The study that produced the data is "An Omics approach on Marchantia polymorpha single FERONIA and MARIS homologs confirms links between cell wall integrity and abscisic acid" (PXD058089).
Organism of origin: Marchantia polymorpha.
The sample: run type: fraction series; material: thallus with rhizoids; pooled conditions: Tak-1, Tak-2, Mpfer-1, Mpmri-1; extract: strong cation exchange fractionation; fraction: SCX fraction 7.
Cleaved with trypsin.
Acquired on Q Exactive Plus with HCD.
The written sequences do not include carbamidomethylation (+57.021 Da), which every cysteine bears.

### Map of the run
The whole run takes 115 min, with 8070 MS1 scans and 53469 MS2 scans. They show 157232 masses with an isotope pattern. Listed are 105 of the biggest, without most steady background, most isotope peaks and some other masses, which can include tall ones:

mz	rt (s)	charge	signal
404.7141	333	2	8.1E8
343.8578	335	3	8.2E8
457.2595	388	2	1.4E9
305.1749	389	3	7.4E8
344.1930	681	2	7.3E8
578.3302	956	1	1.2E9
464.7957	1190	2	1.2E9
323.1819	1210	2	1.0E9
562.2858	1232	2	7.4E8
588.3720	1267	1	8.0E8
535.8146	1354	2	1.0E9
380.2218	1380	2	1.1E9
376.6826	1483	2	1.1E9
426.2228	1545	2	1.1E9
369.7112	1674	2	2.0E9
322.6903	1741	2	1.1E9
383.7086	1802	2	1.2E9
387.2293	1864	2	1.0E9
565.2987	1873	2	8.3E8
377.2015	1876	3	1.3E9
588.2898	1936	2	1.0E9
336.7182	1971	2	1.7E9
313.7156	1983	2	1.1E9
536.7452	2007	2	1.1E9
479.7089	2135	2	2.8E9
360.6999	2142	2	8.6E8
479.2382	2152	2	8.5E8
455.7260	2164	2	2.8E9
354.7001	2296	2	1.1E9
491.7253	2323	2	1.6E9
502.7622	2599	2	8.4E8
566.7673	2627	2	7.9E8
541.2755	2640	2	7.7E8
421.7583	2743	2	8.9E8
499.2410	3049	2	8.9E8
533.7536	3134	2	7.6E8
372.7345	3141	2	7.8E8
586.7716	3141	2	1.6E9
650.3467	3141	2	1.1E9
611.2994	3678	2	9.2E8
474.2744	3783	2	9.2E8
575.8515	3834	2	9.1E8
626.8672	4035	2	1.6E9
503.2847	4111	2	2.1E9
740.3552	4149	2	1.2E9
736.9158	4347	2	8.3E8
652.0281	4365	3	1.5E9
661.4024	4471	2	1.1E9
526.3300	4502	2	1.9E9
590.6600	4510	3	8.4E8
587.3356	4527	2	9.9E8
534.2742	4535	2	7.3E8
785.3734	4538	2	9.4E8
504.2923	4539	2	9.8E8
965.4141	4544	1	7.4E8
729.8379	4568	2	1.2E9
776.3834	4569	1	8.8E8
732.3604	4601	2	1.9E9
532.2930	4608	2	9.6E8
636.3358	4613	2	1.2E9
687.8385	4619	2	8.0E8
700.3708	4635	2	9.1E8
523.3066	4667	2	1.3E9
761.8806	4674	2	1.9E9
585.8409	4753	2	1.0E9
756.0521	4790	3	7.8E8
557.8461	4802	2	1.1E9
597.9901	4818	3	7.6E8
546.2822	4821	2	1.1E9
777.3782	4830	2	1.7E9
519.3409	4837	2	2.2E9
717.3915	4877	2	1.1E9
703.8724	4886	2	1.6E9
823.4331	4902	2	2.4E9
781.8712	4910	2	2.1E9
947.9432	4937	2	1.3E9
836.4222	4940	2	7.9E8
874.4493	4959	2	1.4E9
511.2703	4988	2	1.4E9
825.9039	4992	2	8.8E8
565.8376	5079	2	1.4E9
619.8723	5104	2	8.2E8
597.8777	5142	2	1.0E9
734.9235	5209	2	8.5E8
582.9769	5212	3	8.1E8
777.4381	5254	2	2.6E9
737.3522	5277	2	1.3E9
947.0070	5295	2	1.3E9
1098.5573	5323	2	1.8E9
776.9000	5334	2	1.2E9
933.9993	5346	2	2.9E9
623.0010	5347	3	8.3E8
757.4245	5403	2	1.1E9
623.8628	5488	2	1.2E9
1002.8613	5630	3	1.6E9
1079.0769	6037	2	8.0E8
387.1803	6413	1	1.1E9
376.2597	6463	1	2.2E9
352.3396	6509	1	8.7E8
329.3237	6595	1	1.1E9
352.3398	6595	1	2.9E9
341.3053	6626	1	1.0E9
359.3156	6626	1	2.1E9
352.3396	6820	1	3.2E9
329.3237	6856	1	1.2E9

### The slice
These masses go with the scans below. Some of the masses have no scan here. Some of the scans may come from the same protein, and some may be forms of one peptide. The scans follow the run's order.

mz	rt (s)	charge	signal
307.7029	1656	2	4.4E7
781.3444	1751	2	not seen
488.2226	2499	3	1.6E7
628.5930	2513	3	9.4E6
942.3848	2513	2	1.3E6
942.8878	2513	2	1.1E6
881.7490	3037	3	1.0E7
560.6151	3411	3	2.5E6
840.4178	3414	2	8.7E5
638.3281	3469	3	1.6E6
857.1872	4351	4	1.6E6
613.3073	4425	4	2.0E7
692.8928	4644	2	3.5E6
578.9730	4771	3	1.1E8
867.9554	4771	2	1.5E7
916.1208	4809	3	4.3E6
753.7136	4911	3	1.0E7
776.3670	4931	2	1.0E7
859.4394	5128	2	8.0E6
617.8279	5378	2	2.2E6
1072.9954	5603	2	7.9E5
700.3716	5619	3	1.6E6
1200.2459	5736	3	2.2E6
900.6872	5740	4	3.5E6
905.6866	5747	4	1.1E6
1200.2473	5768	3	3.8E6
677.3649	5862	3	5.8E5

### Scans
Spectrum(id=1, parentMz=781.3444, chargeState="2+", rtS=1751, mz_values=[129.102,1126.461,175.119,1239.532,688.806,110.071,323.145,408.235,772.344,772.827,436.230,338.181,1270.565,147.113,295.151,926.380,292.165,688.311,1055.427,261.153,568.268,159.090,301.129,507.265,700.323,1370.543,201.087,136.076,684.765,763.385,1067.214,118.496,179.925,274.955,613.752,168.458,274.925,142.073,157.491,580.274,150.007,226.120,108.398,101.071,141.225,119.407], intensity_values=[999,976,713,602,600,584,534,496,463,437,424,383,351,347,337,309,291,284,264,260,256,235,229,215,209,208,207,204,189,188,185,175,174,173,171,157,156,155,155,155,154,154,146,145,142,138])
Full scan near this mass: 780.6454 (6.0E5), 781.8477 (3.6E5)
Suggested sequence: GGAHLAEENDTEYR (99%)
Source protein: PAS domain-containing protein (AXG93_3817s1120, A0A176W0H0)
What each peak is: immonium H (110.071) | immonium Y (136.076) | y1+ (175.119) | internal AE (201.087) | a4+ (295.151) | b4+ (323.145) | y2+ (338.181) | a5+ (408.235) | b5+ (436.230) | b6+ (507.265) | y4+ (568.268) | y11++ (688.806) | precursor-H2O++ (772.344) | precursor-NH3++ (772.827) | y7+ (926.380) | y8+ (1055.427) | y9+ (1126.461) | y10+ (1239.532) | b13-NH3+ (1370.543)

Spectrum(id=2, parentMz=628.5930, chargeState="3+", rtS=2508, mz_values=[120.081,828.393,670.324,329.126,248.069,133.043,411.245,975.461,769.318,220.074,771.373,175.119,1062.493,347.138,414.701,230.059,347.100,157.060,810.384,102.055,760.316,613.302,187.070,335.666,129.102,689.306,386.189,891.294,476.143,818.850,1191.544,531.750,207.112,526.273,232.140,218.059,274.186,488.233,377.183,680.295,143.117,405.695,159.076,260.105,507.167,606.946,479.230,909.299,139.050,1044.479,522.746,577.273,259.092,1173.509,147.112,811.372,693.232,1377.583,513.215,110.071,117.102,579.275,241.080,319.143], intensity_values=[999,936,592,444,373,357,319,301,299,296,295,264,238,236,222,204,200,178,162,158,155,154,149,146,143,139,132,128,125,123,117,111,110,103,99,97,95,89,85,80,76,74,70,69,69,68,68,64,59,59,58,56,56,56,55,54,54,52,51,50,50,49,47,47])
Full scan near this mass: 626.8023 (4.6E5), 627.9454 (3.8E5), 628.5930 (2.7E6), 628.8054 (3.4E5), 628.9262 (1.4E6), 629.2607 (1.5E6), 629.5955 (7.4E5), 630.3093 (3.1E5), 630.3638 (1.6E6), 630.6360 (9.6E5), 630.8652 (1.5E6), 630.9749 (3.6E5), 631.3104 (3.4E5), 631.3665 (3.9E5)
Suggested sequence: CSVCGEESFGTGSDHVR (99%)
Source protein: Phosphoglucomutase 1, chloroplastic (PGM1, A0A2R6W0K6)
What each peak is: immonium E (102.055) | immonium H (110.071) | immonium F (120.081) | a1+ (133.043) | internal GT (159.076) | y1+ (175.119) | internal GE (187.070) | internal CG (218.059) | a2+ (220.074) | b2-H2O+ (230.059) | internal EE-H2O (241.080) | b2+ (248.069) | internal EE (259.092) | internal VC (260.105) | y2+ (274.186) | a3+ (319.143) | b3-H2O+ (329.126) | y6++ (335.666) | internal CGE (347.100) | b3+ (347.138) | y7-H2O++ (377.183) | y7++ (386.189) | y8-H2O++ (405.695) | y3+ (411.245) | y8++ (414.701) | internal CGEE (476.143) | y9-H2O++ (479.230) | y9++ (488.233) | b4+ (507.167) | y14+++ (513.215) | y10-H2O++ (522.746) | y4+ (526.273) | y10++ (531.750) | y5+ (613.302) | y6+ (670.324) | y13-H2O++ (680.295) | y13++ (689.306) | b6+ (693.232) | y14-H2O++ (760.316) | y14++ (769.318) | y7+ (771.373) | y8-H2O+ (810.384) | y8-NH3+ (811.372) | y15++ (818.850) | y8+ (828.393) | b8-H2O+ (891.294) | b8+ (909.299) | y9+ (975.461) | y10-H2O+ (1044.479) | y10+ (1062.493) | y11+ (1191.544)

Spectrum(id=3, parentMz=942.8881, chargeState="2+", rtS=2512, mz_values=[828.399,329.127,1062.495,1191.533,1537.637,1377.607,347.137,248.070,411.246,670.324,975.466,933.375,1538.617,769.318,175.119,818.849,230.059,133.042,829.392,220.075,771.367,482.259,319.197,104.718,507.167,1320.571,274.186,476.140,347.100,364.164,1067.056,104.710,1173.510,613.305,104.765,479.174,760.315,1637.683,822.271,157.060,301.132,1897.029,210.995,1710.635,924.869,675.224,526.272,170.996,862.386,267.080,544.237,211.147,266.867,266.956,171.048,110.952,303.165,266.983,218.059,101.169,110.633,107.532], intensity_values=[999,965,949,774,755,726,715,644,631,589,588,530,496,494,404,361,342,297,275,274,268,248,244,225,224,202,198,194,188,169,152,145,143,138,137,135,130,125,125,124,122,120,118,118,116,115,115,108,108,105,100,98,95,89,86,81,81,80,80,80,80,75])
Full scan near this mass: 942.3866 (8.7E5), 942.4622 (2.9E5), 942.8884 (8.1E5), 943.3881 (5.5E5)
Suggested sequence: CSVCGEESFGTGSDHVR picked at isotope +1 (99%)
Source protein: Phosphoglucomutase 1, chloroplastic (PGM1, A0A2R6W0K6)
What each peak is: a1+ (133.042) | y1+ (175.119) | internal CG (218.059) | a2+ (220.075) | b2-H2O+ (230.059) | b2+ (248.070) | y2+ (274.186) | b3-H2O+ (329.127) | internal CGE (347.100) | b3+ (347.137) | y3+ (411.246) | internal CGEE (476.140) | a4+ (479.174) | b4+ (507.167) | y4+ (526.272) | y5+ (613.305) | y6+ (670.324) | b6-H2O+ (675.224) | y14-H2O++ (760.315) | y14++ (769.318) | y7+ (771.367) | y15++ (818.849) | b7+ (822.271) | y8+ (828.399) | precursor-H2O++ (933.375) | y9+ (975.466) | y10+ (1062.495) | y11-H2O+ (1173.510) | y11+ (1191.533) | y12+ (1320.571) | y13+ (1377.607) | y14+ (1537.637)

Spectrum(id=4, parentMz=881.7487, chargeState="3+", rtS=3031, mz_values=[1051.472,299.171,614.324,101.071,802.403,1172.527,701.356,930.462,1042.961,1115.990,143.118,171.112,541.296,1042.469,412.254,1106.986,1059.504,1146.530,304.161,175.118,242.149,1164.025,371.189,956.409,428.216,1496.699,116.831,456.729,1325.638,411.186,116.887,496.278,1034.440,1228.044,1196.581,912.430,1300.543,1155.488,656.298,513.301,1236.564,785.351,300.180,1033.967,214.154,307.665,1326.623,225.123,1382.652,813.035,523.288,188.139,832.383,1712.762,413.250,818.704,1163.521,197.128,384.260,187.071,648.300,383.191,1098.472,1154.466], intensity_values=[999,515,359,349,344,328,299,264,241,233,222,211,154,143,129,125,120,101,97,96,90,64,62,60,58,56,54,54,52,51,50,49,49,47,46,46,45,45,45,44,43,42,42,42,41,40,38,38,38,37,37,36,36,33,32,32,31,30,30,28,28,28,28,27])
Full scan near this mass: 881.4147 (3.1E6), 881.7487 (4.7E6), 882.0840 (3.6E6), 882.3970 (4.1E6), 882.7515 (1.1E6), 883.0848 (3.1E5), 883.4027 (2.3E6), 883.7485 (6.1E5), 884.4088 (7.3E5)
Suggested sequence: GLQLEPGRSEEEGNSEQTSPNVER picked at isotope +1 (99%)
Source protein: CCR4-NOT transcription complex subunit 10 (AXG93_868s1070, A0A176VK55)
What each peak is: immonium Q (101.071) | a2+ (143.118) | b2+ (171.112) | y1+ (175.118) | internal EG (187.071) | internal LQ-CO (214.154) | internal LQ (242.149) | b3+ (299.171) | y2+ (304.161) | y5++ (307.665) | internal QLE (371.189) | a4+ (384.260) | b4+ (412.254) | y8-H2O++ (456.729) | a5+ (513.301) | b5-H2O+ (523.288) | b5+ (541.296) | y5+ (614.324) | internal PGRSEE (656.298) | y6+ (701.356) | y7+ (802.403) | y8+ (930.462) | y9-NH3+ (1042.469) | y19-NH3++ (1042.961) | y19++ (1051.472) | y9+ (1059.504) | y20-H2O++ (1106.986) | y20++ (1115.990) | y10+ (1146.530) | y21-H2O++ (1163.521) | y21-NH3++ (1164.025) | y21++ (1172.527) | b11+ (1196.581) | y22-NH3++ (1228.044) | y22++ (1236.564) | b12+ (1325.638) | b13+ (1382.652) | b14+ (1496.699) | b16+ (1712.762)

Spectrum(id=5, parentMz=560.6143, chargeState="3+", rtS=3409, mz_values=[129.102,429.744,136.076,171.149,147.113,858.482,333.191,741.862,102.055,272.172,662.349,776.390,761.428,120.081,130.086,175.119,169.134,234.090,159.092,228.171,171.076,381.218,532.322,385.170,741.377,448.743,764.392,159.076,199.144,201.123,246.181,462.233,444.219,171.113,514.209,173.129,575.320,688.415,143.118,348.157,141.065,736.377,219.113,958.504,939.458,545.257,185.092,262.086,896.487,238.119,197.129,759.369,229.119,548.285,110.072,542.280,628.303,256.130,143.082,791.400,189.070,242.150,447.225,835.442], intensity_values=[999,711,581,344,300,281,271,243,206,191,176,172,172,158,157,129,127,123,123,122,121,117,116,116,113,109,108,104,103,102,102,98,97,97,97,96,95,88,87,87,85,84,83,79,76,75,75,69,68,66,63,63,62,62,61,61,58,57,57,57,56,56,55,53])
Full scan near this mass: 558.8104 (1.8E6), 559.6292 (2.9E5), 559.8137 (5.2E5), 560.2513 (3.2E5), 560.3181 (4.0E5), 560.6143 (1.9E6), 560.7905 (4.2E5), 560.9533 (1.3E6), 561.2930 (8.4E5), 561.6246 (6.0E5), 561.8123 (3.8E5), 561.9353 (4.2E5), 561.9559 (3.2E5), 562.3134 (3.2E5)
Suggested sequence: VKPSAEEYNSLEWK (99%)
Source protein: DJ-1/PfpI domain-containing protein (AXG93_2121s1300, A0A176WE96)
What each peak is: immonium E (102.055) | y1-H2O+ (129.102) | y1-NH3+ (130.086) | immonium Y (136.076) | y1+ (147.113) | immonium W (159.092) | b2+ (228.171) | internal PSA-H2O (238.119) | b5++ (242.150) | internal PSA (256.130) | y2+ (333.191) | internal PSAE (385.170) | y3-H2O+ (444.219) | y3+ (462.233) | y4+ (575.320) | y5+ (662.349) | b7+ (741.377) | y6-NH3+ (759.369) | y6+ (776.390) | y7+ (939.458)

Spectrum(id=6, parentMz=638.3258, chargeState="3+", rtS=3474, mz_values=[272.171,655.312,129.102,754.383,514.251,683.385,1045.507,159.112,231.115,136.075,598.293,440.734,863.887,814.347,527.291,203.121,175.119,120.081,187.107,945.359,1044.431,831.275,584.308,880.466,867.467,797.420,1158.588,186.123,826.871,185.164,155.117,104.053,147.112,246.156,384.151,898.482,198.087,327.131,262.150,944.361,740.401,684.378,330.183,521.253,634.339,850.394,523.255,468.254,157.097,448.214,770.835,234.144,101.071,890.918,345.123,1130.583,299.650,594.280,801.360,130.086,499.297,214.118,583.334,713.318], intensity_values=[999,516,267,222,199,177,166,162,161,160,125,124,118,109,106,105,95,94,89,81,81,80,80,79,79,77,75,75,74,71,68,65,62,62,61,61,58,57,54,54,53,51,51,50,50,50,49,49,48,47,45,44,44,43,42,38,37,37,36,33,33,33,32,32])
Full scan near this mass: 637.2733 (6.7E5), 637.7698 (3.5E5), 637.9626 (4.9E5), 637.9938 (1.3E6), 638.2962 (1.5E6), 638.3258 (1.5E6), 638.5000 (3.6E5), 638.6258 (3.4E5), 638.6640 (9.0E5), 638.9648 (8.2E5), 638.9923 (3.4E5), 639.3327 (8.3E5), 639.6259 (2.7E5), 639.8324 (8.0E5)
Suggested sequence: RDVGVGVGGTM(ox)LVGPNDPR picked at isotope +1 (90%)
Source protein: Uncharacterized protein (AXG93_4193s1450, A0A176W3Z4)
What each peak is: immonium M (104.053) | internal VG-CO (129.102) | internal VG (157.097) | y1+ (175.119) | internal GVG (214.118) | y2+ (272.171) | y5++ (299.650) | internal PND (327.131) | internal GPND (384.151) | b10-H2O++ (440.734) | a5+ (499.297) | b11-H2O++ (514.251) | b11++ (523.255) | b5+ (527.291) | b6+ (584.308) | y5+ (598.293) | y6+ (655.312) | b7+ (683.385) | b8+ (740.401) | y7+ (754.383) | b9+ (797.420) | y8+ (867.467) | b10-H2O+ (880.466) | b10+ (898.482) | b11+ (1045.507) | b12+ (1158.588)

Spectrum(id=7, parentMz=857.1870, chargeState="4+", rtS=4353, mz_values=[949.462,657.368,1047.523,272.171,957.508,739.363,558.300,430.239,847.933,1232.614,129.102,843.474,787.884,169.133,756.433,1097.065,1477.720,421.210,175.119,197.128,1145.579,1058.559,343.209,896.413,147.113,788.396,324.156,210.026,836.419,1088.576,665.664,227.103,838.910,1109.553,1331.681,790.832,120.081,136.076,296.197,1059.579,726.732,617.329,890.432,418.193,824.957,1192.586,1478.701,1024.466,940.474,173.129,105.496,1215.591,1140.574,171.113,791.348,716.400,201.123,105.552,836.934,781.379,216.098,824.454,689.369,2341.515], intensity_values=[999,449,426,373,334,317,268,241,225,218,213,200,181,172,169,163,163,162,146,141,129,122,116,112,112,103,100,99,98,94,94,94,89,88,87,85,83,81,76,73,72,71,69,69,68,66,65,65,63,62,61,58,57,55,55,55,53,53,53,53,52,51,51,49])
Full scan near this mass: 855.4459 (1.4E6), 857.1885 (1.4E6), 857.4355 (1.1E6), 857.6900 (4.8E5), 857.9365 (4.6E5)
Suggested sequence: no reliable match

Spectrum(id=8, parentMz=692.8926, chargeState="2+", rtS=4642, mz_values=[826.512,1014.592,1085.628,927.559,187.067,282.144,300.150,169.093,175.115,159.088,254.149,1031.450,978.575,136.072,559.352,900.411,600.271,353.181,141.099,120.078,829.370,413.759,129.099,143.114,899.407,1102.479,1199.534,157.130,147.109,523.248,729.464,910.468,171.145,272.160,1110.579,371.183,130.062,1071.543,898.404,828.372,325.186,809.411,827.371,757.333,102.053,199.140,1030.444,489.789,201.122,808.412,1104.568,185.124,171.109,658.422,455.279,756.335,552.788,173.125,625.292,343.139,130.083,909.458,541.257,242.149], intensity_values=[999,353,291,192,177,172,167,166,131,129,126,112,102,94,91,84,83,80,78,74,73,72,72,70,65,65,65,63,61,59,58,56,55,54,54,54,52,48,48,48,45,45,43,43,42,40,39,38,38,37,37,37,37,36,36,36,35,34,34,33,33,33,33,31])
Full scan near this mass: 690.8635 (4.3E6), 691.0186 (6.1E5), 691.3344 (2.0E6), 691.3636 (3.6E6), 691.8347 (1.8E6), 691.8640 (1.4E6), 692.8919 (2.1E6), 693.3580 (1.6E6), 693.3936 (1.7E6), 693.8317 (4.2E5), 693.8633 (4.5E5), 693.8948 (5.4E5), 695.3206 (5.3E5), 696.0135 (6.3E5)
Suggested sequence: EGIASTPAVSAIIR (99%)
Source protein: Phosphoglucomutase 1, chloroplastic (PGM1, A0A2R6W0K6)
What each peak is: internal GIA (242.149) | a3+ (272.160) | b3-H2O+ (282.144) | b4-H2O+ (353.181) | y8++ (413.759) | y9-H2O++ (455.279) | b6-H2O+ (541.257) | y5+ (559.352) | y6+ (658.422) | y7+ (729.464) | b9-H2O+ (808.412) | y8+ (826.512) | y9+ (927.559) | y10+ (1014.592) | y11+ (1085.628)

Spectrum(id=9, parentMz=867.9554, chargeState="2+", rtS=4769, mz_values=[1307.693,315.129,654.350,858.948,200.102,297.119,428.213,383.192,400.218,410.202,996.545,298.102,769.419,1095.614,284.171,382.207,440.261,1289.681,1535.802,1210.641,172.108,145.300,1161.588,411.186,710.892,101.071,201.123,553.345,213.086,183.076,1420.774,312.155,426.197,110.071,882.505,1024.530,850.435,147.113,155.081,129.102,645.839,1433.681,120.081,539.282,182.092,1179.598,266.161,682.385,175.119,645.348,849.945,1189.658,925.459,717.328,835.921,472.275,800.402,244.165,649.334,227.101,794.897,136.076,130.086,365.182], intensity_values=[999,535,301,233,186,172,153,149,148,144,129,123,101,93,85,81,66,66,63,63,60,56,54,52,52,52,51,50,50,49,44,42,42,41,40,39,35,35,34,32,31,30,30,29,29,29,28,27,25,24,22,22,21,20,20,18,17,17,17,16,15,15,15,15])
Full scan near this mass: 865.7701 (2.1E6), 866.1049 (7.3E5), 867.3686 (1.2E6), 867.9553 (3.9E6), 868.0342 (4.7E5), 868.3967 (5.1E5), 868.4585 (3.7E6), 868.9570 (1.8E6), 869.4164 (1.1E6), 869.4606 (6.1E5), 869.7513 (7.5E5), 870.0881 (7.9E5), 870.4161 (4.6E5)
Suggested sequence: QADIPDVNLSELGVHK (99%)
Source protein: Phosphoglucomutase 1, chloroplastic (PGM1, A0A2R6W0K6)
What each peak is: a1+ (101.071) | immonium H (110.071) | y1-H2O+ (129.102) | y1-NH3+ (130.086) | y1+ (147.113) | a2+ (172.108) | b2-H2O+ (182.092) | b2-NH3+ (183.076) | b2+ (200.102) | internal LS (201.123) | internal PD (213.086) | y2-H2O+ (266.161) | y2+ (284.171) | b3-H2O+ (297.119) | b3-NH3+ (298.102) | internal PDV (312.155) | b3+ (315.129) | a4+ (400.218) | b4-H2O+ (410.202) | b4-NH3+ (411.186) | internal PDVN (426.197) | b4+ (428.213) | y4+ (440.261) | internal PDVNL (539.282) | y5+ (553.345) | y12-H2O++ (645.348) | y12-NH3++ (645.839) | y12++ (654.350) | y6+ (682.385) | y13++ (710.892) | y7+ (769.419) | b15++ (794.897) | precursor-H2O++ (858.948) | y8+ (882.505) | y9+ (996.545) | y10+ (1095.614) | y11+ (1210.641) | y12-H2O+ (1289.681) | y12+ (1307.693) | y13+ (1420.774) | y14+ (1535.802)

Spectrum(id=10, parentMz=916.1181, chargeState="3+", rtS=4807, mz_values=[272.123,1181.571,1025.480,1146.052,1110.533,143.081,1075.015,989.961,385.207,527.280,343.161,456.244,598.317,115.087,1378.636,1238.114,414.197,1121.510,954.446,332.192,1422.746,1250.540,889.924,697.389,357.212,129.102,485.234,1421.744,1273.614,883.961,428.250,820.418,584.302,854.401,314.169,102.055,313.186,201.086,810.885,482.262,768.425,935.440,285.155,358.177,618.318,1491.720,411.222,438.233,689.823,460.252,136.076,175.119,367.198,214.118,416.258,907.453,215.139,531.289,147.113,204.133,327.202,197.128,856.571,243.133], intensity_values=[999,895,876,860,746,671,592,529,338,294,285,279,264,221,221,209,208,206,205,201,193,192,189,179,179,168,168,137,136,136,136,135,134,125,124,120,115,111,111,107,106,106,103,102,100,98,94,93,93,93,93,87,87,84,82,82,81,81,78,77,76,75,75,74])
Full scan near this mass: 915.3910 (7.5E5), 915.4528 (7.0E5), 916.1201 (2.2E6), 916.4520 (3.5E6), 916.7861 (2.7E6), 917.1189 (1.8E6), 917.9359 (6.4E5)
Suggested sequence: AAEIAAAVAAEASEIKEGEDTTSAQGQK (99%)
Source protein: CCR4-NOT transcription complex subunit 10 (AXG93_868s1070, A0A176VK55)
What each peak is: immonium E (102.055) | a2+ (115.087) | y1-H2O+ (129.102) | b2+ (143.081) | y1+ (147.113) | internal AE (201.086) | internal AAA (214.118) | internal EI-CO (215.139) | internal EI (243.133) | b3+ (272.123) | internal AAAV (313.186) | internal AEI (314.169) | internal IAAA (327.202) | y3+ (332.192) | internal AAEA (343.161) | a4+ (357.212) | b4-H2O+ (367.198) | b4+ (385.207) | a5+ (428.250) | b5-H2O+ (438.233) | b5+ (456.244) | y4+ (460.252) | b6+ (527.280) | y5+ (531.289) | b7+ (598.317) | y6+ (618.318) | y13++ (689.823) | b8+ (697.389) | b9+ (768.425) | y15++ (810.885) | y8+ (820.418) | y16++ (854.401) | y17++ (889.924) | y9+ (935.440) | y18++ (954.446) | y19++ (989.961) | y20++ (1025.480) | y21++ (1075.015) | y22++ (1110.533) | y11+ (1121.510) | y23++ (1146.052) | y24++ (1181.571) | y25++ (1238.114) | y12+ (1250.540) | y13+ (1378.636) | y14+ (1491.720)

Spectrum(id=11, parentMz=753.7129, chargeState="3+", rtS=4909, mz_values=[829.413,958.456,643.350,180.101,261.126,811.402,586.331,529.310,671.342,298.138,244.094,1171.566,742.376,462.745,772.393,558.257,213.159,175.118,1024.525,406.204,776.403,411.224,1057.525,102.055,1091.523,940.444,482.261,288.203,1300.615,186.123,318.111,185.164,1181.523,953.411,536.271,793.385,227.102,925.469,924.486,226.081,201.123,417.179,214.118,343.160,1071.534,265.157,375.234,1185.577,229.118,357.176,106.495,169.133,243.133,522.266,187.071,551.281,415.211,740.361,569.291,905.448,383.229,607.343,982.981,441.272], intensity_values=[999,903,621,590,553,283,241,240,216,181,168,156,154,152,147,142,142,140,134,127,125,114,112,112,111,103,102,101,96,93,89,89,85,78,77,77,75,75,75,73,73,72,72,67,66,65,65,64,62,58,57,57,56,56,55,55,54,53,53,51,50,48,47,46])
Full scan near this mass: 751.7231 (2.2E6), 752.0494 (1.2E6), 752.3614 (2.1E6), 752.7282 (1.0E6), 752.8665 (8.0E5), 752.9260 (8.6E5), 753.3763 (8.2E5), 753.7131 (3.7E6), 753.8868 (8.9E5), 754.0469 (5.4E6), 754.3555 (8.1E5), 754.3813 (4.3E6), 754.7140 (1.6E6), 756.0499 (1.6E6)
Suggested sequence: none found

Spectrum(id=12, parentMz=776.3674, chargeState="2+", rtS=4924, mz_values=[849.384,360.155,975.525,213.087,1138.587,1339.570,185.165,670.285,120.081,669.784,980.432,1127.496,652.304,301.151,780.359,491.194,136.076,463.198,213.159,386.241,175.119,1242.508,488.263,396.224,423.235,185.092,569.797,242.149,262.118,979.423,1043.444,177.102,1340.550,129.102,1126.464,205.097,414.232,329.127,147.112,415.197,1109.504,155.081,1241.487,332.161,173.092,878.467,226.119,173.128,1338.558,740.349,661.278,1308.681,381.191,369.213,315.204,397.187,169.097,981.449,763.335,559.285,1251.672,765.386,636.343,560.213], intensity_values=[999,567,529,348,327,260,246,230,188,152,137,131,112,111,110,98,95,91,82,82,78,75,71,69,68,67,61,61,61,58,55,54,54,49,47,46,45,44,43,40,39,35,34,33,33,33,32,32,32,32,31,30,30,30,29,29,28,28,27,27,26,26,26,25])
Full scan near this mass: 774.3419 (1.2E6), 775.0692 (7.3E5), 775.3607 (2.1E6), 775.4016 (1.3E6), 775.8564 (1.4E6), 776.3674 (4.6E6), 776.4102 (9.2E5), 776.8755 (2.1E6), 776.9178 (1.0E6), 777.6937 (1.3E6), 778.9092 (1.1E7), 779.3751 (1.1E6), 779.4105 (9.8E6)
Suggested sequence: unknown

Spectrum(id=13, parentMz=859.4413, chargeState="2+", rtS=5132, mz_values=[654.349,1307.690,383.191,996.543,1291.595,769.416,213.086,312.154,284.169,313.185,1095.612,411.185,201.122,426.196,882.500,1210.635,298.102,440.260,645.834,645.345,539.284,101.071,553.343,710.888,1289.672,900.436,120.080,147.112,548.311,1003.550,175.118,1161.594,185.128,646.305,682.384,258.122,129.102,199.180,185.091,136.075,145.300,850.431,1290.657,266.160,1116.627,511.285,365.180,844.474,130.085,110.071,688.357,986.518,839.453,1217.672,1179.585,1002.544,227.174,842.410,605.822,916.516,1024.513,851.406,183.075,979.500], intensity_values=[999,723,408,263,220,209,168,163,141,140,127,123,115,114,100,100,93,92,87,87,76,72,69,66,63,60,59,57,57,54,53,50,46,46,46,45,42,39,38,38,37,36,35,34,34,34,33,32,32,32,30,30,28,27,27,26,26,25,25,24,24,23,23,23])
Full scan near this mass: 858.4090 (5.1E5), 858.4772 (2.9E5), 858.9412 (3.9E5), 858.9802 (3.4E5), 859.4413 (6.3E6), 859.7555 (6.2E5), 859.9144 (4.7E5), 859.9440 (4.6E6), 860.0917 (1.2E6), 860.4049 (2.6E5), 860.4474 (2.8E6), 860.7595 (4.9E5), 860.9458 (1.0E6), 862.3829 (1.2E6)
Against scan 9, this peptide measures about 17.03 Da lighter. Shared peaks include that scan's y7+, y8+, y9+, y10+, y11+, y12+, y12++ and y13++. Shifted by that mass: that scan's b2+ to 183.075, b3+ to 298.102, b4+ to 411.185.
Suggested sequence: (pyro)-QADIPDVNLSELGVHK (99%)
Source protein: Phosphoglucomutase 1, chloroplastic (PGM1, A0A2R6W0K6)
What each peak is: immonium Q (101.071) | immonium H (110.071) | y1-H2O+ (129.102) | y1-NH3+ (130.085) | y1+ (147.112) | b2+ (183.075) | internal PD-CO (185.091) | internal LS (201.122) | internal PD (213.086) | y2-H2O+ (266.160) | y2+ (284.169) | b3+ (298.102) | internal PDV (312.154) | a4+ (383.191) | b4+ (411.185) | internal PDVN (426.196) | y4+ (440.260) | y10++ (548.311) | y5+ (553.343) | y11++ (605.822) | y12-H2O++ (645.345) | y12-NH3++ (645.834) | y12++ (654.349) | y6+ (682.384) | y13++ (710.888) | y7+ (769.416) | precursor-H2O++ (850.431) | y8+ (882.500) | y9+ (996.543) | y10+ (1095.612) | y11+ (1210.635) | y12-H2O+ (1289.672) | y12-NH3+ (1290.657) | y12+ (1307.690)

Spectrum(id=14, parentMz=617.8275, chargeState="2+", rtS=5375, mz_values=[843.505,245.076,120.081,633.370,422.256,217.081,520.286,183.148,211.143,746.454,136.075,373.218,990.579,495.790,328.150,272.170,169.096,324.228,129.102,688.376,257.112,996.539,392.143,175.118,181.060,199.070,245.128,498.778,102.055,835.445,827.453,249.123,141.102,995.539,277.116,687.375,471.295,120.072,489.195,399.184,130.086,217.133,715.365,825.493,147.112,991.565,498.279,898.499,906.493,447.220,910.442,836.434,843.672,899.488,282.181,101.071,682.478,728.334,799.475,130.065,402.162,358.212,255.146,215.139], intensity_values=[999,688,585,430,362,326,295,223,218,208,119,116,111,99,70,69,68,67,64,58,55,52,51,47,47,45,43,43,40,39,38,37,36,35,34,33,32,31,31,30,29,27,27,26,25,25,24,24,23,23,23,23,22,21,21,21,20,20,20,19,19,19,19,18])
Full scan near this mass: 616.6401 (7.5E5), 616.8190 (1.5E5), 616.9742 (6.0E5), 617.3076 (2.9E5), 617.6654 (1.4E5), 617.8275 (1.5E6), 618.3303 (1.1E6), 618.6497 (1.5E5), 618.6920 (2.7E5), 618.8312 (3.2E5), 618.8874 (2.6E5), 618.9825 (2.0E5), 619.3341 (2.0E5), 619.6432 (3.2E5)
Suggested sequence: DEFPLLFTPR (99%)
Source protein: SSUH2-like protein (AXG93_698s1090, A0A176VEW3)
What each peak is: immonium E (102.055) | immonium F (120.081) | y1+ (175.118) | internal PL-CO (183.148) | internal PL (211.143) | a2+ (217.081) | internal FP-CO (217.133) | b2+ (245.076) | internal FP (245.128) | internal FT (249.123) | y2-NH3+ (255.146) | y2+ (272.170) | internal EF (277.116) | internal PLL (324.228) | internal FPL (358.212) | y3+ (373.218) | b3+ (392.143) | y7++ (422.256) | internal FPLL (471.295) | b4+ (489.195) | y8++ (495.790) | y4+ (520.286) | y5+ (633.370) | b6+ (715.365) | y6+ (746.454) | y7-H2O+ (825.493) | y7+ (843.505) | y8+ (990.579)

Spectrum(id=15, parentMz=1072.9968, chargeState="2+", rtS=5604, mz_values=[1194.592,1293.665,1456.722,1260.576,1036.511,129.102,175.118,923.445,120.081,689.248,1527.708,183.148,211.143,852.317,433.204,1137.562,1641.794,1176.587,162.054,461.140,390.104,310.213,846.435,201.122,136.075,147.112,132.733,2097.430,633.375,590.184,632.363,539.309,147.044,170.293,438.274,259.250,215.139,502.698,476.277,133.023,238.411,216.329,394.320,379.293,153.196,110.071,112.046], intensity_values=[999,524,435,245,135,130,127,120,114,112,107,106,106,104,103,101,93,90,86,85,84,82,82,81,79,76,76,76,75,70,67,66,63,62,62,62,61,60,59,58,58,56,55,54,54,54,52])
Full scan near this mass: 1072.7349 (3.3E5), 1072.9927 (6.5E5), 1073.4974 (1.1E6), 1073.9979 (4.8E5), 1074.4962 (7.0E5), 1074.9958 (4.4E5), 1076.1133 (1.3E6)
Suggested sequence: VEDCNAYVGTLETFIEER (99%)
Source protein: SSUH2-like protein (AXG93_698s1090, A0A176VEW3)
What each peak is: immonium F (120.081) | immonium Y (136.075) | y1+ (175.118) | a2+ (201.122) | internal TL (215.139) | internal DCN (390.104) | y3+ (433.204) | internal DCNA (461.140) | b6+ (689.248) | b7+ (852.317) | y7+ (923.445) | y8+ (1036.511) | y9+ (1137.562) | y10-H2O+ (1176.587) | y10+ (1194.592) | y11+ (1293.665) | y12+ (1456.722) | y14+ (1641.794)

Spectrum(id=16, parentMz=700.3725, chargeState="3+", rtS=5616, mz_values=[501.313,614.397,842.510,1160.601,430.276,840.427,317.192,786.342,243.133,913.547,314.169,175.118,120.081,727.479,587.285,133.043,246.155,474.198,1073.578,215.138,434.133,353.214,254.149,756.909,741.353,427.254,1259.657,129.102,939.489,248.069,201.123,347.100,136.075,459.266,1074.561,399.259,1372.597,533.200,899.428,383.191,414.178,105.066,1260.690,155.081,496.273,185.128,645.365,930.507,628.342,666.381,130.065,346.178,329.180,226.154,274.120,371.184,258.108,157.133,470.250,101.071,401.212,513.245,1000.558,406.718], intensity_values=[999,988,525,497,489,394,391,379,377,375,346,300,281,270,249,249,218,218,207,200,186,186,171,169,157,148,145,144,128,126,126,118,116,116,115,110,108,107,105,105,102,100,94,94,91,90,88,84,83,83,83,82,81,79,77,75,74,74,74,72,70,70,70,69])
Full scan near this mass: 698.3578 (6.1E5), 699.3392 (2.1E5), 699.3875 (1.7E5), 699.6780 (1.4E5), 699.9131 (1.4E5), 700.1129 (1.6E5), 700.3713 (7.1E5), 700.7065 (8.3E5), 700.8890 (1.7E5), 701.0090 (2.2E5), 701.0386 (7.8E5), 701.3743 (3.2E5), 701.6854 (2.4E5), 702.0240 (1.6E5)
Suggested sequence: IEALCPGVVSCADILALAAR (99%)
Source protein: Peroxidase (AXG93_3542s1000, A0A176VF45)
What each peak is: immonium C(cam) (133.043) | internal PG (155.081) | internal AL-CO (157.133) | y1+ (175.118) | internal AL (185.128) | a2+ (215.138) | b2+ (243.133) | y2+ (246.155) | internal SC (248.069) | internal PGV (254.149) | internal LC (274.120) | b3+ (314.169) | y3+ (317.192) | internal CAD (347.100) | internal PGVV (353.214) | a4+ (399.259) | internal CPGV (414.178) | b4+ (427.254) | y4+ (430.276) | internal SCAD (434.133) | internal EALC (474.198) | y5+ (501.313) | b5+ (587.285) | y6+ (614.397) | y7+ (727.479) | b7+ (741.353) | y15++ (756.909) | b8+ (840.427) | y8+ (842.510) | y9+ (913.547) | b9+ (939.489) | y10+ (1073.578) | y11+ (1160.601) | y12+ (1259.657)

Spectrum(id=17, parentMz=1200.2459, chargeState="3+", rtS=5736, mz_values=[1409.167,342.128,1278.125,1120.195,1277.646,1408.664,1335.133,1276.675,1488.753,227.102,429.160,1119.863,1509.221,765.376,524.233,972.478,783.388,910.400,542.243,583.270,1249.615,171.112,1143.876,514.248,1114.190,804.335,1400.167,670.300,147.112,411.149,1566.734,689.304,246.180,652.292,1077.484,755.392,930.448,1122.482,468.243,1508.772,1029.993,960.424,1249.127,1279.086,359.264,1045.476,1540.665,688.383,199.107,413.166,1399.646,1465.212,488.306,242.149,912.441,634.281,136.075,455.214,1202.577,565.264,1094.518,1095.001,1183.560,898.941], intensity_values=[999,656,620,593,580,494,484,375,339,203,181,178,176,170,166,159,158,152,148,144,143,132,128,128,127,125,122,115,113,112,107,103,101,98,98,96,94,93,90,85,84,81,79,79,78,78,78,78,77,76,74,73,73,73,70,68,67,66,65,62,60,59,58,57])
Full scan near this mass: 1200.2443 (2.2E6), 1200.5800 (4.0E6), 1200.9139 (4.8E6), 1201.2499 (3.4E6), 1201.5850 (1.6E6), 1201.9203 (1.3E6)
Suggested sequence: LGAPEDSIFN(deam)GVPLEDFGGGHPDPNLTYAEELVK (80%) or another sequence or form (20%)
Source protein: Phosphoglucomutase 1, chloroplastic (PGM1, A0A2R6W0K6), if the peptide is right
What each peak is: immonium Y (136.075) | y1+ (147.112) | b2+ (171.112) | internal PE-CO (199.107) | internal PE (227.102) | b3+ (242.149) | y2+ (246.180) | internal PED (342.128) | y3+ (359.264) | internal APED (413.166) | internal PEDS (429.160) | internal PLED (455.214) | b5+ (468.243) | y4+ (488.306) | internal PEDSI (542.243) | b6-H2O+ (565.264) | b6+ (583.270) | b7-H2O+ (652.292) | b7+ (670.300) | y6+ (688.383) | a8+ (755.392) | b8-H2O+ (765.376) | b8+ (783.388) | y17++ (898.941) | b9-H2O+ (912.441) | b9+ (930.448) | y18++ (972.478) | y19++ (1029.993) | b10+ (1045.476) | y20++ (1094.518) | y31+++ (1119.863) | y31+++ isotope (1120.195) | b12-H2O+ (1183.560) | y23++ (1249.127) | y11+ (1276.675) | y25++ (1335.133) | y26-NH3++ (1400.167) | y26++ (1408.664) | y26++ isotope (1409.167) | y27++ (1465.212) | y13+ (1488.753)

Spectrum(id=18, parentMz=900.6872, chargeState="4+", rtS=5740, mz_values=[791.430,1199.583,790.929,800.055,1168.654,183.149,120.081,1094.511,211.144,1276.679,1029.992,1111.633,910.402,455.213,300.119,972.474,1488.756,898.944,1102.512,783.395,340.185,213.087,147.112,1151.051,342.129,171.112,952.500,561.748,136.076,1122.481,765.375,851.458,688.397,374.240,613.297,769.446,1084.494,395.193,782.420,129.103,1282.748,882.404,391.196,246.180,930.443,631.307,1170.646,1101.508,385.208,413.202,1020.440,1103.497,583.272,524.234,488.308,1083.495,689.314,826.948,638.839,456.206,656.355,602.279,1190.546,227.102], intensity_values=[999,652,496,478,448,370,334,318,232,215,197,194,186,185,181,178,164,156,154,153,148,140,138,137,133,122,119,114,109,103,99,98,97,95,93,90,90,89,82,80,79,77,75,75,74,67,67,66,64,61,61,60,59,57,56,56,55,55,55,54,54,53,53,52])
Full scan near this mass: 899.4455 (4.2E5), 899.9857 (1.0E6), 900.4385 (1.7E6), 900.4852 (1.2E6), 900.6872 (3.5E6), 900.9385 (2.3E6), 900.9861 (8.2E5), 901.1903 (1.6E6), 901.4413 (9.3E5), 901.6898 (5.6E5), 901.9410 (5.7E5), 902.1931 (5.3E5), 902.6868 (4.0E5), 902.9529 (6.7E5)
Suggested sequence: LGAPEDSIFN(deam)GVPLEDFGGGHPDPNLTYAEELVK picked at isotope +1 (85%) or another sequence or form (15%)
Source protein: Phosphoglucomutase 1, chloroplastic (PGM1, A0A2R6W0K6)
What each peak is: immonium F (120.081) | y1-H2O+ (129.103) | immonium Y (136.076) | y1+ (147.112) | b2+ (171.112) | internal PL-CO (183.149) | internal PL (211.144) | internal PD (213.087) | internal PE (227.102) | y2+ (246.180) | internal PLE (340.185) | internal PED (342.129) | internal PLED (455.213) | y4+ (488.308) | b6+ (583.272) | internal PLEDF (602.279) | y11++ (638.839) | y6+ (688.397) | internal PEDSIF (689.314) | b8-H2O+ (765.375) | b8+ (783.395) | y22+++ (800.055) | y7+ (851.458) | y17++ (898.944) | b9+ (930.443) | y8+ (952.500) | y18++ (972.474) | y19++ (1029.992) | b11-H2O+ (1084.494) | y20++ (1094.511) | b11+ (1102.512) | y21++ (1151.051) | y22++ (1199.583) | y11+ (1276.679) | y13+ (1488.756)

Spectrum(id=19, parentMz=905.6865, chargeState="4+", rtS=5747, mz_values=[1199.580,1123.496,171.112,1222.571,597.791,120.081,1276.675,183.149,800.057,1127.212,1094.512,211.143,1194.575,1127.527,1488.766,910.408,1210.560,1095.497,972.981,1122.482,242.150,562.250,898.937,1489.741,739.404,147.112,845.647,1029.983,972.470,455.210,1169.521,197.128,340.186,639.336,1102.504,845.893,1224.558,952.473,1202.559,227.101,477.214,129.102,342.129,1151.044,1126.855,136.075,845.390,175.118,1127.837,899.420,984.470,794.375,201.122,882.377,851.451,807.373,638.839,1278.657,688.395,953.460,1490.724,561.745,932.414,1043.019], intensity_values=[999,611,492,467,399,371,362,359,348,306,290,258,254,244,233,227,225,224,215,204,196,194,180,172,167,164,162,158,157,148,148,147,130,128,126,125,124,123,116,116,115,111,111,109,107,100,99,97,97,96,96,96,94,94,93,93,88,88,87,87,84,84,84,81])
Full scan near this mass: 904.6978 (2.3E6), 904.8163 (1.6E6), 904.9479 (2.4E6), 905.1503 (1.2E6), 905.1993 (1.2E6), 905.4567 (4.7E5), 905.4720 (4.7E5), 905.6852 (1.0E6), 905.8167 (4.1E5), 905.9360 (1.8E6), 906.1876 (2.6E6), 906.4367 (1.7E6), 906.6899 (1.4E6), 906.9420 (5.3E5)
Suggested sequence: LGAPEDSIFNGVPLEDFGGGHPDPNLTYAEELVK + a sodium ion in place of a proton (+21.982 Da) (site open) (40%) or another sequence or form (60%)
Source protein: Phosphoglucomutase 1, chloroplastic (PGM1, A0A2R6W0K6), if the peptide is right
What each peak is: immonium F (120.081) | y1-H2O+ (129.102) | immonium Y (136.075) | y1+ (147.112) | b2+ (171.112) | internal PL-CO (183.149) | internal VP (197.128) | internal SI (201.122) | internal PL (211.143) | b3+ (242.150) | internal PLE (340.186) | internal PLED (455.210) | y11++ (638.839) | y11++ isotope (639.336) | y6+ (688.395) | y22+++ (800.057) | y7+ (851.451) | y17++ (898.937) | y18++ (972.470) | y19++ (1029.983) | y20++ (1094.512) | b11+ (1123.496) | y31+++ (1126.855) | y21++ (1151.044) | a12+ (1194.575) | y22++ (1199.580) | b12+ (1222.571) | y11+ (1276.675) | y13+ (1488.766)

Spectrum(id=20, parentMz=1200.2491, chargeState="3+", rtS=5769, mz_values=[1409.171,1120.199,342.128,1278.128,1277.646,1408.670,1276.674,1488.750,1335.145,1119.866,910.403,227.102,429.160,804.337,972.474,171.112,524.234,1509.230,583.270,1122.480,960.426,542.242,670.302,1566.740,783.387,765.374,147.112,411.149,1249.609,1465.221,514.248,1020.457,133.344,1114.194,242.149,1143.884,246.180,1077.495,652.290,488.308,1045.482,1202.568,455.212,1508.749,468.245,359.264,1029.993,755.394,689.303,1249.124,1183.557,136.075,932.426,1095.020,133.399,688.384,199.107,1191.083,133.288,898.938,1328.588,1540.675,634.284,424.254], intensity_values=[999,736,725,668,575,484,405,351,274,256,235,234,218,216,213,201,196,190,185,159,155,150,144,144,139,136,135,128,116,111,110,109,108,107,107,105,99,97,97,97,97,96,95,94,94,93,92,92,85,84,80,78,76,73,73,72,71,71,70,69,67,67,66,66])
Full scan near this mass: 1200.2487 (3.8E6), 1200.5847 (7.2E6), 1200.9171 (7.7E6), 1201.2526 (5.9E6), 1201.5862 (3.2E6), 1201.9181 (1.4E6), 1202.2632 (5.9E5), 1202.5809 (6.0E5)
Suggested sequence: LGAPEDSIFN(deam)GVPLEDFGGGHPDPNLTYAEELVK (90%)
Source protein: Phosphoglucomutase 1, chloroplastic (PGM1, A0A2R6W0K6)
What each peak is: immonium Y (136.075) | y1+ (147.112) | b2+ (171.112) | b3+ (242.149) | y2+ (246.180) | internal PED (342.128) | y3+ (359.264) | internal PEDS (429.160) | internal PLED (455.212) | b5+ (468.245) | y4+ (488.308) | internal PEDSI (542.242) | b6+ (583.270) | b7-H2O+ (652.290) | b7+ (670.302) | y6+ (688.384) | a8+ (755.394) | b8-H2O+ (765.374) | b8+ (783.387) | y17++ (898.938) | y18++ (972.474) | y19++ (1029.993) | b10+ (1045.482) | y31+++ (1119.866) | y31+++ isotope (1120.199) | b12-H2O+ (1183.557) | y23++ (1249.124) | y11+ (1276.674) | y25++ (1335.145) | y26++ (1408.670) | y26++ isotope (1409.171) | y27++ (1465.221) | y13+ (1488.750)

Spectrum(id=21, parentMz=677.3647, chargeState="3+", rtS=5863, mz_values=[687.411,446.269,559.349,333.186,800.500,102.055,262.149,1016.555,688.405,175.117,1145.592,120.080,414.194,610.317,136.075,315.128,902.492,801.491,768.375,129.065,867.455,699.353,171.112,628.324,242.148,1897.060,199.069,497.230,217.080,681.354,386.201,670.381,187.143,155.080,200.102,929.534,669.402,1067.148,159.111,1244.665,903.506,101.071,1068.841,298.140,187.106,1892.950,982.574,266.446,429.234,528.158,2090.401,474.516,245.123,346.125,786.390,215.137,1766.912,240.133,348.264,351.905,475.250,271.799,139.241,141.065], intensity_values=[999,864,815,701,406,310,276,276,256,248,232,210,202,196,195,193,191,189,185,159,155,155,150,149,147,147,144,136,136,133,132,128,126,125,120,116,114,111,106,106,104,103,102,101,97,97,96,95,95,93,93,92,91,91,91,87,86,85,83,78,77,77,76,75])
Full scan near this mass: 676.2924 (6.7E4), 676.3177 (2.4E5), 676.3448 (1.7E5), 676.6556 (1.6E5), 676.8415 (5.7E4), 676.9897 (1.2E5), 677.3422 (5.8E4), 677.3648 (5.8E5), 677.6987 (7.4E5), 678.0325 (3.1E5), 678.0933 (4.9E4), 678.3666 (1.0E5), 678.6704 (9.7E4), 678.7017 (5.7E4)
Suggested sequence: AGADVTIASVESELQILASR (99%)
Source protein: DJ-1/PfpI domain-containing protein (AXG93_2121s1300, A0A176WE96)
What each peak is: a2+ (101.071) | immonium E (102.055) | b2+ (129.065) | internal SV-CO (159.111) | y1+ (175.117) | internal SV (187.106) | internal TI-CO (187.143) | internal ES-H2O (199.069) | b3+ (200.102) | internal TI (215.137) | internal ES (217.080) | internal LQ (242.148) | y2-NH3+ (245.123) | y2+ (262.149) | b4+ (315.128) | y3+ (333.186) | internal ESE (346.125) | a5+ (386.201) | b5+ (414.194) | internal DVTI (429.234) | y4+ (446.269) | b6-H2O+ (497.230) | y5+ (559.349) | b7-H2O+ (610.317) | b7+ (628.324) | y6-H2O+ (669.402) | y6-NH3+ (670.381) | b8-H2O+ (681.354) | y6+ (687.411) | b8+ (699.353) | b9-H2O+ (768.375) | b9+ (786.390) | y7+ (800.500) | b10-H2O+ (867.455) | y8+ (929.534) | y9+ (1016.555) | y10+ (1145.592) | y11+ (1244.665)

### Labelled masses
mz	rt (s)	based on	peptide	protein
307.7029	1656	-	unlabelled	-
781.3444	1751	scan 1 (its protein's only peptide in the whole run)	GGAHLAEENDTEYR	PAS domain-containing protein (A0A176W0H0) (rests on one peptide)
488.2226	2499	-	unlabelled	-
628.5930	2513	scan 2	CSVCGEESFGTGSDHVR	PGM1
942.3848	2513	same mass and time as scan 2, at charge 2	CSVCGEESFGTGSDHVR	PGM1
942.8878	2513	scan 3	CSVCGEESFGTGSDHVR picked at isotope +1	PGM1
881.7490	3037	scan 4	GLQLEPGRSEEEGNSEQTSPNVER picked at isotope +1	CCR4-NOT transcription complex subunit 10 (A0A176VK55)
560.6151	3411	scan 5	VKPSAEEYNSLEWK	DJ-1/PfpI domain-containing protein (A0A176WE96)
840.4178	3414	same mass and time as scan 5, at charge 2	VKPSAEEYNSLEWK	DJ-1/PfpI domain-containing protein (A0A176WE96)
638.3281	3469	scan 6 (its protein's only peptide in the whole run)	RDVGVGVGGTM(ox)LVGPNDPR picked at isotope +1	Uncharacterized protein (A0A176W3Z4) (rests on one peptide)
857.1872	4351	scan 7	unlabelled	-
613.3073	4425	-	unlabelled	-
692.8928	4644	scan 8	EGIASTPAVSAIIR	PGM1
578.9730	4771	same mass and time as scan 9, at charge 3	QADIPDVNLSELGVHK	PGM1
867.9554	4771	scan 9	QADIPDVNLSELGVHK	PGM1
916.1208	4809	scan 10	AAEIAAAVAAEASEIKEGEDTTSAQGQK	CCR4-NOT transcription complex subunit 10 (A0A176VK55)
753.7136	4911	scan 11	unlabelled	-
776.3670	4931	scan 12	unlabelled	-
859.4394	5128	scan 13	(pyro)-QADIPDVNLSELGVHK	PGM1
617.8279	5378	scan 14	DEFPLLFTPR	SSUH2-like protein (A0A176VEW3)
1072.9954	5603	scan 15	VEDCNAYVGTLETFIEER	SSUH2-like protein (A0A176VEW3)
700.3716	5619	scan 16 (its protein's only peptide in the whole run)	IEALCPGVVSCADILALAAR	Peroxidase (A0A176VF45) (rests on one peptide)
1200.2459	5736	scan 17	LGAPEDSIFN(deam)GVPLEDFGGGHPDPNLTYAEELVK (uncertain)	PGM1, if the peptide is right
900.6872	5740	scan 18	LGAPEDSIFN(deam)GVPLEDFGGGHPDPNLTYAEELVK picked at isotope +1	PGM1
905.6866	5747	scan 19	LGAPEDSIFNGVPLEDFGGGHPDPNLTYAEELVK + a sodium ion in place of a proton (+21.982 Da) (site open) (only a guess)	PGM1, if the peptide is right
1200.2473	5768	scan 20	LGAPEDSIFN(deam)GVPLEDFGGGHPDPNLTYAEELVK	PGM1
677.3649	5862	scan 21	AGADVTIASVESELQILASR	DJ-1/PfpI domain-containing protein (A0A176WE96)

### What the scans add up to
- Scans 2, 3, 8, 9, 13, 18 and 20: 4 peptides of Phosphoglucomutase 1, chloroplastic (PGM1, A0A2R6W0K6). These scans cover residues 185-198, 253-268, 328-361 and 457-473 of its 652 residues. Scans 17 and 19 may belong here too.
- Scans 4 and 10: 2 peptides of CCR4-NOT transcription complex subunit 10 (AXG93_868s1070, A0A176VK55). These scans cover residues 578-601 and 634-661 of its 926 residues.
- Scans 5 and 21: 2 peptides of DJ-1/PfpI domain-containing protein (AXG93_2121s1300, A0A176WE96). These scans cover residues 118-137 and 287-300 of its 500 residues.
- Scans 14 and 15: 2 peptides of SSUH2-like protein (AXG93_698s1090, A0A176VEW3). These scans cover residues 114-131 and 163-172 of its 390 residues.